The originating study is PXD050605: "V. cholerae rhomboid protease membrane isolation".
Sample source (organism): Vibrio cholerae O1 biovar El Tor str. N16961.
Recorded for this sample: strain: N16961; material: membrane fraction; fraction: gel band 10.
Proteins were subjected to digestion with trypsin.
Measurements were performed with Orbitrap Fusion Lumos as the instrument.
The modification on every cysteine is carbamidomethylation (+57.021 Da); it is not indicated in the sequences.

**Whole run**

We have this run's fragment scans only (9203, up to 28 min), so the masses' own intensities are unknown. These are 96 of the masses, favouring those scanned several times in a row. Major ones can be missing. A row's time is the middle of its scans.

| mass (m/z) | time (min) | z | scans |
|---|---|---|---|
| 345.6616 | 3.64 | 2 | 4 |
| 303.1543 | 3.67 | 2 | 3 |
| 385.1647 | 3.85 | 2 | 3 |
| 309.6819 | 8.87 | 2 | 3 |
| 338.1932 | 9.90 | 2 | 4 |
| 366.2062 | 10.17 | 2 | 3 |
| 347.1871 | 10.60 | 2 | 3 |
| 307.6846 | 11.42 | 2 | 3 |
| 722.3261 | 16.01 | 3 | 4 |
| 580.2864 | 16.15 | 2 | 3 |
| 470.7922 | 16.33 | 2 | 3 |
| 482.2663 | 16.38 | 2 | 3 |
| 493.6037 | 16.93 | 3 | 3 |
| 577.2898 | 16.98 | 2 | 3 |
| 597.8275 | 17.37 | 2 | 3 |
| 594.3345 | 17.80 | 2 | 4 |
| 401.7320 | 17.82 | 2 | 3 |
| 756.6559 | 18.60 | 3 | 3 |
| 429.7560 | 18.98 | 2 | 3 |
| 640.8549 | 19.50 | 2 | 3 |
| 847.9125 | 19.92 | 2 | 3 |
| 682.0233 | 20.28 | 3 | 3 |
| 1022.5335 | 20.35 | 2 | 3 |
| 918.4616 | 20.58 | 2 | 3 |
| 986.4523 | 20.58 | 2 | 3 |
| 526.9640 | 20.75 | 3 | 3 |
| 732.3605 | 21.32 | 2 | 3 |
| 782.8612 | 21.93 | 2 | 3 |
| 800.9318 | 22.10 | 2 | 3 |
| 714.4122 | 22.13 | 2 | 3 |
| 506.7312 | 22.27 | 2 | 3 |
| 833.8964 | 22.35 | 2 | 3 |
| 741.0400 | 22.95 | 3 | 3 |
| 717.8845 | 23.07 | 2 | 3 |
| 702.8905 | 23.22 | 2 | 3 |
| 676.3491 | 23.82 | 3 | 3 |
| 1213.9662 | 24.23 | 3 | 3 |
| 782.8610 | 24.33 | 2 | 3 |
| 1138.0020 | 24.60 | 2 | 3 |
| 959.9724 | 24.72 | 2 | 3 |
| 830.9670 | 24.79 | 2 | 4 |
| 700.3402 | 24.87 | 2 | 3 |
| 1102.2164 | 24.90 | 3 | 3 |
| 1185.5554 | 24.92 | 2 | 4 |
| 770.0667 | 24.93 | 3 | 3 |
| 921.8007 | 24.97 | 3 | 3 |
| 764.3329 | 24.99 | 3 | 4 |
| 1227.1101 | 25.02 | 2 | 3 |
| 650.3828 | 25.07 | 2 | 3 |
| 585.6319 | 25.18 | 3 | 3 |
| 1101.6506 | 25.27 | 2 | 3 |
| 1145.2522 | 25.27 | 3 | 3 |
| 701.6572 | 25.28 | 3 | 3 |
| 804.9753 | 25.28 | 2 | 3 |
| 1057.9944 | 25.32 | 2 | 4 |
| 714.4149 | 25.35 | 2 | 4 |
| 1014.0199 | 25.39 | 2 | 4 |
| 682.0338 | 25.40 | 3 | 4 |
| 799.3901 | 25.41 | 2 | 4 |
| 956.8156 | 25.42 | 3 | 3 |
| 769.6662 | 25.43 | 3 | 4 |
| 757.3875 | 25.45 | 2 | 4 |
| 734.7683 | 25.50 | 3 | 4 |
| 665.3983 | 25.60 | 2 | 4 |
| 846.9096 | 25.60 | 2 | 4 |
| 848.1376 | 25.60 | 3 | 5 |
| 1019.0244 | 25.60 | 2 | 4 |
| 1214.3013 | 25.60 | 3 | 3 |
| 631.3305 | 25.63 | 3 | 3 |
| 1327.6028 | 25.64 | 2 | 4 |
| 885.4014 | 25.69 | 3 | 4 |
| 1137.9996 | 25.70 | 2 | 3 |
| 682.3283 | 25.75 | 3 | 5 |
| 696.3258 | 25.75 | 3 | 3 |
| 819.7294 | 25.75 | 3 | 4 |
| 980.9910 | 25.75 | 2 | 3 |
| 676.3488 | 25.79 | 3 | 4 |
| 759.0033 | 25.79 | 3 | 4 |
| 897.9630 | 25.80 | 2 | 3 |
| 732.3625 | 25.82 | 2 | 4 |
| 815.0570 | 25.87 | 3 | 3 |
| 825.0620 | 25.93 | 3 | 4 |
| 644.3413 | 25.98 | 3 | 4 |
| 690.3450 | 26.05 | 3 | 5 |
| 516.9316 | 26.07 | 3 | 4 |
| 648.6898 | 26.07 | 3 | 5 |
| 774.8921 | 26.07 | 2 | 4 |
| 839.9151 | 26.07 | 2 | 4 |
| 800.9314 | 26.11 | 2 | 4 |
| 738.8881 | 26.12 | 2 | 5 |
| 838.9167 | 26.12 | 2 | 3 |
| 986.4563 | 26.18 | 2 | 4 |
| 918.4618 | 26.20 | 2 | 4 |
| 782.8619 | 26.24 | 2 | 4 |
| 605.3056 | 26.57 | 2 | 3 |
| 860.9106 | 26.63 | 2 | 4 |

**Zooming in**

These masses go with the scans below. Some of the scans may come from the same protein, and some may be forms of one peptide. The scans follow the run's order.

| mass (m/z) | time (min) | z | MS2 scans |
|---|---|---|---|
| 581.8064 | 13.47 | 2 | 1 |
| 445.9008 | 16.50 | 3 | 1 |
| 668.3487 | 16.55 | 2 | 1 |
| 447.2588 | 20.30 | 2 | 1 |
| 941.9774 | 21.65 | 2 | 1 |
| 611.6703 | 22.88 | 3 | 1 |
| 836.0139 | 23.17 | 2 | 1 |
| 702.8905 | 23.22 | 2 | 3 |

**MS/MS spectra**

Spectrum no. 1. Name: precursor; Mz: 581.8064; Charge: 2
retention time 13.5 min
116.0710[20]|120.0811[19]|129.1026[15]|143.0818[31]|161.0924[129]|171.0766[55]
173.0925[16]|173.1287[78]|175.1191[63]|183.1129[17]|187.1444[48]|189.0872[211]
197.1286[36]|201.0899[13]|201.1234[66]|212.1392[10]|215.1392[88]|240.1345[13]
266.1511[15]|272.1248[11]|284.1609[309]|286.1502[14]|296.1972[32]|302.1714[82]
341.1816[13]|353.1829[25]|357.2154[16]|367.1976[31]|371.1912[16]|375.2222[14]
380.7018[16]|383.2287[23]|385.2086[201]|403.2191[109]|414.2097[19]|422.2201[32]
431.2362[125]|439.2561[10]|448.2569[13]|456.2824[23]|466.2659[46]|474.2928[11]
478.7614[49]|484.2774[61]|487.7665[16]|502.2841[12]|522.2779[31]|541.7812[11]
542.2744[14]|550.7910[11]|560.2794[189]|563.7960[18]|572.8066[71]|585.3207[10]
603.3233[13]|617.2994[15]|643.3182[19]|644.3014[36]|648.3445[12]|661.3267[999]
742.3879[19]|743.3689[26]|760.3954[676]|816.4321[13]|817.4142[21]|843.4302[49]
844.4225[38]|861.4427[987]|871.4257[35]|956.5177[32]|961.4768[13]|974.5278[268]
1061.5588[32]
Match: TSLTVTEQQR
Conf.: secure, 99%
From: Ribosomal RNA small subunit methyltransferase G (rsmG, Q9KNG5)
Matched peaks:
ion	m/z
a2	161.09
b2-H2O	171.08
int(SL-CO)	173.13
y1	175.12
int(SL-H2O)	183.11
int(LT-CO)	187.14
b2	189.09
int(LT-H2O)	197.13
int(SL)	201.12
int(LT)	215.14
b3-H2O	284.16
y2-NH3	286.15
b3	302.17
a4	375.22
y6^2	380.70
b4-H2O	385.21
b4	403.22
y3-NH3	414.21
y7-H2O^2	422.22
y3	431.24
a5	474.29
y8-H2O^2	478.76
b5-H2O	484.28
y8^2	487.77
b5	502.28
y9-H2O^2	522.28
y4-H2O	542.27
y4	560.28
precursor-H2O^2	572.81
b6-H2O	585.32
y5-H2O	643.32
y5-NH3	644.30
y5	661.33
y6-H2O	742.39
y6-NH3	743.37
y6	760.40
y7-H2O	843.43
y7-NH3	844.42
y7	861.44
y8-H2O	956.52
y8	974.53
y9	1061.56

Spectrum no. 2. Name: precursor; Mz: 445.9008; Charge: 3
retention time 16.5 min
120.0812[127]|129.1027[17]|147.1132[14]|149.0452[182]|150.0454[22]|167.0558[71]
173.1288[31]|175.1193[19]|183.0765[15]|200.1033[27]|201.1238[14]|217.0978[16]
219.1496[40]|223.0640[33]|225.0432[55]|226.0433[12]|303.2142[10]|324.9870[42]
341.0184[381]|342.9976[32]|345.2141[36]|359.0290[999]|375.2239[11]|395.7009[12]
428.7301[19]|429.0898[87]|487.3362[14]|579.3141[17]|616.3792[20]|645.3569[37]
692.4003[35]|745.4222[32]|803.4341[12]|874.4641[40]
Match: FNSLEEEAIKR
Conf.: probable, 90%
From: Uncharacterized protein (VC_A0367, Q9KMI3)
Matched peaks:
ion	m/z
immonium F	120.08
y1	175.12
y2	303.21
y7-H2O^2	428.73
y4	487.34
y5	616.38
y6	745.42
y7	874.46

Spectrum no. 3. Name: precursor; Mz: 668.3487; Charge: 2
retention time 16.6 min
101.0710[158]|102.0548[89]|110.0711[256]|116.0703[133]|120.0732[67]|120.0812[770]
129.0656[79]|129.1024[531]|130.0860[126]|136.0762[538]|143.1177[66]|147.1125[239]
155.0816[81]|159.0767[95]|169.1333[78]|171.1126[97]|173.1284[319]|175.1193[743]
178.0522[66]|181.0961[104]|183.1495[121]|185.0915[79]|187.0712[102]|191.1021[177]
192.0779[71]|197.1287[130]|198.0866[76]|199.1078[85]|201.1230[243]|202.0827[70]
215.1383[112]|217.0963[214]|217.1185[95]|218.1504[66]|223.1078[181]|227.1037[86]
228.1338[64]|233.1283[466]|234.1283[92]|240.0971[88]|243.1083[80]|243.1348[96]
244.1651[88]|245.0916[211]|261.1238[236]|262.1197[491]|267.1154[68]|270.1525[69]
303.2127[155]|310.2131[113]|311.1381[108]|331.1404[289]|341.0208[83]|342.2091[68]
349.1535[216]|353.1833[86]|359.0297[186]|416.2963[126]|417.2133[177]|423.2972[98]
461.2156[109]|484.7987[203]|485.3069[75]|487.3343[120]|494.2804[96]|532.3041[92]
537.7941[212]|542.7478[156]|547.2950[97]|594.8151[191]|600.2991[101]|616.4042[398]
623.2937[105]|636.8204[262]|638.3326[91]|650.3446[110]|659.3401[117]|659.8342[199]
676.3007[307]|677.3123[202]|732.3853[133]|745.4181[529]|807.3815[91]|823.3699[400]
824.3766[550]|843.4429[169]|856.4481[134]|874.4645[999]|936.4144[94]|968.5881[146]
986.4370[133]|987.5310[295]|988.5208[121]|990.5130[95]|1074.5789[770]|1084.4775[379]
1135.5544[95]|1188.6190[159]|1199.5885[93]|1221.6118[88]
The same neutral mass as scan 2, in a different charge state and at about the same time. Recurring here: that scan's y1, y2, y4, y6 and y7.
Match: FNSLEEEAIKR
Conf.: secure, 99%
From: Uncharacterized protein (VC_A0367, Q9KMI3)
Matched peaks:
ion	m/z
immonium E	102.05
immonium F	120.08
y1	175.12
a2	234.13
b2-NH3	245.09
b2	262.12
y2	303.21
b3-H2O	331.14
b3	349.15
y3	416.30
y4	487.33
y8^2	494.28
y9^2	537.79
y10^2	594.82
precursor-H2O^2	659.34
precursor-NH3^2	659.83
y6	745.42
y7-H2O	856.45
y7	874.46
y8	987.53
y9	1074.58
y10	1188.62

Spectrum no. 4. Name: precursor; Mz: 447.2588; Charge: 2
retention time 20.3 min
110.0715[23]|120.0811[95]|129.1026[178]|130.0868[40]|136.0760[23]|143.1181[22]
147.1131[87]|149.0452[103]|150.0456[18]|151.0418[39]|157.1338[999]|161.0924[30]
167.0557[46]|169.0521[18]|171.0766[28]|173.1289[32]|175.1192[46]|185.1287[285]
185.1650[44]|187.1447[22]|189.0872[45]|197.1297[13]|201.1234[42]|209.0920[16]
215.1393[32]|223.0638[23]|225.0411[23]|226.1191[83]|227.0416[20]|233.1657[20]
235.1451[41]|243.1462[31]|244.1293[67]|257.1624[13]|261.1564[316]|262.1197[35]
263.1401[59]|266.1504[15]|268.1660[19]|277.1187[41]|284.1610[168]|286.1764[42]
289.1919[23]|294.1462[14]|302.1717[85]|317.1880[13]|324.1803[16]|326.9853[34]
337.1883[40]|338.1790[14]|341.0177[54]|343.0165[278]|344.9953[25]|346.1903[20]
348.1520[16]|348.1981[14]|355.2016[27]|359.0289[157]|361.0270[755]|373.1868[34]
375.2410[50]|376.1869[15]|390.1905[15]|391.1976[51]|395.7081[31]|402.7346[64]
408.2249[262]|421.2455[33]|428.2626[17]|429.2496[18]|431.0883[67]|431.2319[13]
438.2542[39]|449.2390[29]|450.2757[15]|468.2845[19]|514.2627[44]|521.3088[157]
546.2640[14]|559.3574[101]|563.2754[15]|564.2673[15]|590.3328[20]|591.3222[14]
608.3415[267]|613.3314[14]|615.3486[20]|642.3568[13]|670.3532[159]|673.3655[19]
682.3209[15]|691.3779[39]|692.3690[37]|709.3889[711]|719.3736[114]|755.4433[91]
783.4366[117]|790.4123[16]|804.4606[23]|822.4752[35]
Match: ALTSLFNK
Conf.: secure, 99%
From: Uncharacterized protein (VC_A0367, Q9KMI3)
Matched peaks:
ion	m/z
immonium F	120.08
y1-H2O	129.10
y1-NH3	130.09
y1	147.11
a2	157.13
int(TS-CO)	161.09
int(TS-H2O)	171.08
int(SL-CO)	173.13
b2	185.13
int(LT-CO)	187.14
int(TS)	189.09
int(LT-H2O)	197.13
int(SL)	201.12
int(LT)	215.14
y2-H2O	243.15
y2-NH3	244.13
y2	261.16
int(FN)	262.12
b3-H2O	268.17
int(LTS-H2O)	284.16
b3	286.18
int(LTS)	302.17
y6-H2O^2	346.19
y6^2	355.20
y3-NH3	391.20
y7-H2O^2	402.73
y3	408.22
precursor-H2O^2	438.25
int(TSLF)	449.24
b5-H2O	468.28
y4	521.31
y5-H2O	590.33
y5	608.34
b6-H2O	615.35
y6-H2O	691.38
y6-NH3	692.37
y6	709.39
y7-H2O	804.46
y7	822.48
Likely interfering peptide: LREDVGLLATVR (3+), giving y1 175.12, b4 514.26, y5 559.36, b5 613.33, b6 670.35, b7 783.44

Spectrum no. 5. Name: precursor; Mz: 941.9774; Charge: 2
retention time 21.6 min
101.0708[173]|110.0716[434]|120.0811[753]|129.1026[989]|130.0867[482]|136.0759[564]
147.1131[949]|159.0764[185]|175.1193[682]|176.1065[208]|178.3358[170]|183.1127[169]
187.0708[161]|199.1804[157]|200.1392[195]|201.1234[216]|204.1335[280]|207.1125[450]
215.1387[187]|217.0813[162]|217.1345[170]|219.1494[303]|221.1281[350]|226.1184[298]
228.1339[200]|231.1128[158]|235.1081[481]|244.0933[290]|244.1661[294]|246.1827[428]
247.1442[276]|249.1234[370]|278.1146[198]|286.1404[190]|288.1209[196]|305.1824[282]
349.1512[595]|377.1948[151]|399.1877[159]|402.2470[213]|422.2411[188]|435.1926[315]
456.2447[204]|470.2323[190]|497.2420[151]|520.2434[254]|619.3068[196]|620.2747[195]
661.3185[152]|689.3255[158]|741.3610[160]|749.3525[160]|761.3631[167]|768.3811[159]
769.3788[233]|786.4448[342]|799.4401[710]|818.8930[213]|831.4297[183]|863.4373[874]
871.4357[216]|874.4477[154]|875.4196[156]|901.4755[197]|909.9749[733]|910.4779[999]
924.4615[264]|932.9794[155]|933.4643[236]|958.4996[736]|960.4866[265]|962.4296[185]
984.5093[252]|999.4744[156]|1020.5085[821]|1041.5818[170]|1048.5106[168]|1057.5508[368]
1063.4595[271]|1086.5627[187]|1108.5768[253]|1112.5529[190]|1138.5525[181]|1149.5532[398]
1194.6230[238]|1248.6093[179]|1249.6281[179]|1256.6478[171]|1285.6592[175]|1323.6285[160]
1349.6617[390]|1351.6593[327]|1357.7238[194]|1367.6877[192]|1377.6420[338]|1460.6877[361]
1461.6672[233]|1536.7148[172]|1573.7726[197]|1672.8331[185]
Match: AYNLTSVRDPMEM(+15.99)LVK
Conf.: probable, 90%
From: Ribosomal RNA small subunit methyltransferase G (rsmG, Q9KNG5)
Matched peaks:
ion	m/z
y1-H2O	129.10
y1-NH3	130.09
immonium Y	136.08
y1	147.11
a2	207.11
b2	235.11
y2	246.18
b3	349.15
b12^2	689.33
y6-NH3	749.35
y7-CH4SO	799.44
y7	863.44
precursor-CH4SO^2	909.97
precursor-CH4SO^2 13C	910.48
precursor-H2O^2	932.98
precursor-NH3^2	933.46
b9	1020.51
b11	1248.61
a12	1349.66
y12-CH4SO	1357.72
b12	1377.64
b13-CH4SO	1460.69
b14-CH4SO	1573.77
b15-CH4SO	1672.83

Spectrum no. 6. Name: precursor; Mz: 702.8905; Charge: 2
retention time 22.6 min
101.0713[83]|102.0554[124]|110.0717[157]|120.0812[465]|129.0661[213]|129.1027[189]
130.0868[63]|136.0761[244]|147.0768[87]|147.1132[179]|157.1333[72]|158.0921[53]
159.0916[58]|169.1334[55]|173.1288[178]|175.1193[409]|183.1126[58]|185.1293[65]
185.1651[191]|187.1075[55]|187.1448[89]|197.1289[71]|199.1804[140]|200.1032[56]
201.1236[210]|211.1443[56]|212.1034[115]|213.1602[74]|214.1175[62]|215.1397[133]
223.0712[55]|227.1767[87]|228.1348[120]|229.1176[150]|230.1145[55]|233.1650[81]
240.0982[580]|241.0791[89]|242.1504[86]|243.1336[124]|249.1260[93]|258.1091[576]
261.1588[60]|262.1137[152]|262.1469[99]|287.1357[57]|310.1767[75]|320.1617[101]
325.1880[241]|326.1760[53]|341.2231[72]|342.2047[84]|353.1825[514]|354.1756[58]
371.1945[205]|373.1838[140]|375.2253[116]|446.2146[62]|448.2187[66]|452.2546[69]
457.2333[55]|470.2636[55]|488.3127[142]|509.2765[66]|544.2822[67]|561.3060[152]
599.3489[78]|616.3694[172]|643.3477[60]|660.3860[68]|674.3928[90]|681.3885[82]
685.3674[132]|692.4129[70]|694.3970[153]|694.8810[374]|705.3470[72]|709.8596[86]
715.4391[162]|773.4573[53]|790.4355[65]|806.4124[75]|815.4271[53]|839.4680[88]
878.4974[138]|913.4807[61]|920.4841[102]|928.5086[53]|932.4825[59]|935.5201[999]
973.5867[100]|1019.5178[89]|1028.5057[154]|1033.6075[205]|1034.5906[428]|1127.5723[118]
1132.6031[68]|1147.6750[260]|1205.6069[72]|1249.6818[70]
Match: EQLVGYVQLLDK
Conf.: secure, 99%
From: Ribosomal RNA small subunit methyltransferase G (rsmG, Q9KNG5)
Matched peaks:
ion	m/z
immonium Q	101.07
a1	102.06
y1-H2O	129.10
y1-NH3	130.09
immonium Y	136.08
y1	147.11
a2	230.11
b2-H2O	240.10
b2-NH3	241.08
b2	258.11
int(VGY)	320.16
int(LLD)	342.20
b3-H2O	353.18
b3	371.19
y3	375.23
int(GYVQ)	448.22
b4-H2O	452.25
b4	470.26
y4	488.31
b5-H2O	509.28
y5-NH3	599.35
y5	616.37
y6	715.44
y7	878.50
y8	935.52
y9	1034.59
y10	1147.68

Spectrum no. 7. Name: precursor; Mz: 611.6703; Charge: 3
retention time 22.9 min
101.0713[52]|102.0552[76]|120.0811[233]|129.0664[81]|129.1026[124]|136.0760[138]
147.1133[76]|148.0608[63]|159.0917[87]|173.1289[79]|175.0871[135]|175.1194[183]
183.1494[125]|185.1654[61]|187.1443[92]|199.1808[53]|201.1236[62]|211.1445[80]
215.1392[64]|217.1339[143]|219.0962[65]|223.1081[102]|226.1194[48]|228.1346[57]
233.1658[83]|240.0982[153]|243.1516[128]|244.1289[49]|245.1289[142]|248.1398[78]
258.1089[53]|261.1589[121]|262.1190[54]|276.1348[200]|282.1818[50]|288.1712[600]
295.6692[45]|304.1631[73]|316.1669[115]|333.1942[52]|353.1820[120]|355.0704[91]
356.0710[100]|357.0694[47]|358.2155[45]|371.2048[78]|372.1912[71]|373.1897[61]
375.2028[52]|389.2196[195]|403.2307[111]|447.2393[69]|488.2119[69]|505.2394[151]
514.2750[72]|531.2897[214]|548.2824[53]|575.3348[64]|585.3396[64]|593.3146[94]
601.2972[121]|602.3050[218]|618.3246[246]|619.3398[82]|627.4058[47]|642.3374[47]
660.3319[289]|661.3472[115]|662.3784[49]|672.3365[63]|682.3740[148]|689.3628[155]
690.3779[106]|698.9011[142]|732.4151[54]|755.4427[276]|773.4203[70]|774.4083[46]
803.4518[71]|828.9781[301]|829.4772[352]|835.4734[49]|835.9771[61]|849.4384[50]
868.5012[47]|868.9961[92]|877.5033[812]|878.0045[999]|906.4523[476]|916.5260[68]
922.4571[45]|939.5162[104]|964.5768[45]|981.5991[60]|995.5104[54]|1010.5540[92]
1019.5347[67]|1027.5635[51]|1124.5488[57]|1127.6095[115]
Relative to scan 6, the neutral mass is about 428.22 Da heavier. Shared peaks include scan 6's b2 and y1. Shifted by that mass: scan 6's y3 to 803.45 (y6 here), y4 to 916.53 (y7 here).
Match: EQLVGYVQLLDKWNK
Conf.: secure, 99%
From: Ribosomal RNA small subunit methyltransferase G (rsmG, Q9KNG5)
Matched peaks:
ion	m/z
immonium Q	101.07
a1	102.06
y1-H2O	129.10
immonium Y	136.08
y1	147.11
immonium W	159.09
b2-H2O	240.10
y2-NH3	244.13
b2	258.11
y2	261.16
y4^2	288.17
b3-H2O	353.18
y3	447.24
y8-NH3^2	514.28
y4	575.33
b6-H2O	672.34
y11^2	682.37
y6	803.45
y7	916.53
y8-NH3	1027.56

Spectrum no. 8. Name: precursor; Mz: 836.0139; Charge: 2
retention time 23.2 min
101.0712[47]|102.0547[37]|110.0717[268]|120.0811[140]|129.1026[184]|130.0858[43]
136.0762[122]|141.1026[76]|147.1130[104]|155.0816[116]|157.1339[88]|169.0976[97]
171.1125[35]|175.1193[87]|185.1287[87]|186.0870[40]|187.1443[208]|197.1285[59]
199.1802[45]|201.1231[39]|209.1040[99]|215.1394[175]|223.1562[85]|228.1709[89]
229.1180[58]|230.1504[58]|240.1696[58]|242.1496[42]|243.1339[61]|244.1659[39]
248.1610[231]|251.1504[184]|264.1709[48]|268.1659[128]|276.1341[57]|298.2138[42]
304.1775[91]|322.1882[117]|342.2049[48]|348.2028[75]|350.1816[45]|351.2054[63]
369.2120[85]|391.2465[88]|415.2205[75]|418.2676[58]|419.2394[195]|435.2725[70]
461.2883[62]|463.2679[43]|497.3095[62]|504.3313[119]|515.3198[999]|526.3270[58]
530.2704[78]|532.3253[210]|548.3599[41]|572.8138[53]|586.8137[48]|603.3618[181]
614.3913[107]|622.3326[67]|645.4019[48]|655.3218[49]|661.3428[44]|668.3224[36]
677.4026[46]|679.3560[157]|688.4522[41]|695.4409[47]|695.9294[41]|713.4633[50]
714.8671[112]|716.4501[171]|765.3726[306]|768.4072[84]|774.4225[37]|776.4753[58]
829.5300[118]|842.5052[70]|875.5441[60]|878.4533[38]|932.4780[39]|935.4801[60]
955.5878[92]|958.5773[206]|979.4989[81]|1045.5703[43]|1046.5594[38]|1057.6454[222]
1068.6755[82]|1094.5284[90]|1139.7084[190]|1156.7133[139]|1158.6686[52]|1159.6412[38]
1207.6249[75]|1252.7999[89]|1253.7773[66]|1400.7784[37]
Match: APIHLALLEVVPGITK
Conf.: secure, 99%
From: Uncharacterized protein (VC_A0367, Q9KMI3)
Matched peaks:
ion	m/z
immonium E	102.05
immonium H	110.07
y1-H2O	129.10
y1-NH3	130.09
a2	141.10
y1	147.11
int(PG)	155.08
int(LA-CO)	157.13
b2	169.10
int(GI)	171.11
int(LA)	185.13
int(IT-CO)	187.14
int(VP)	197.13
int(EV-CO)	201.12
int(IT)	215.14
int(IH-CO)	223.16
int(EV)	229.12
y2-H2O	230.15
int(LE)	243.13
y2	248.16
int(IH)	251.15
b3-H2O	264.17
int(PGI)	268.17
int(LAL)	298.21
int(HLA)	322.19
int(LEV)	342.20
int(PIH)	348.20
int(PGIT)	369.21
a4	391.25
y4	418.27
b4	419.24
int(IHLA)	435.27
int(PIHL)	461.29
y5-H2O	497.31
a5	504.33
y5	515.32
y10-NH3^2	526.33
b5	532.33
b6	603.36
y6	614.39
a7	688.45
y7-H2O	695.44
y7	713.46
b7	716.45
b8	829.53
y8	842.51
y9	955.59
b9	958.58
b10	1057.65
y10	1068.68
y11	1139.71
b11	1156.71
y12	1252.80
b12	1253.78

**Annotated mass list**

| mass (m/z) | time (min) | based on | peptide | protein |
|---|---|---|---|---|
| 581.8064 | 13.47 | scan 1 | TSLTVTEQQR | rsmG |
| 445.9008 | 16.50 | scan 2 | FNSLEEEAIKR | Uncharacterized protein (Q9KMI3) |
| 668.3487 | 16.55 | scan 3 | FNSLEEEAIKR | Uncharacterized protein (Q9KMI3) |
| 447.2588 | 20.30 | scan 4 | ALTSLFNK | Uncharacterized protein (Q9KMI3) |
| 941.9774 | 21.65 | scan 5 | AYNLTSVRDPMEM(+15.99)LVK | rsmG |
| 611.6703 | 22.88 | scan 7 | EQLVGYVQLLDKWNK | rsmG |
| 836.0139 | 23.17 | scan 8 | APIHLALLEVVPGITK | Uncharacterized protein (Q9KMI3) |
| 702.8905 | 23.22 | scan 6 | EQLVGYVQLLDK | rsmG |

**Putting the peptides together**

- Scans 1, 5, 6 and 7: 4 peptides of Ribosomal RNA small subunit methyltransferase G (rsmG, Q9KNG5). These scans cover residues 15-55 of its 210 residues.
- Scans 2, 3, 4 and 8: 3 peptides of Uncharacterized protein (VC_A0367, Q9KMI3). These scans cover residues 124-139, 145-152 and 269-279 of its 340 residues.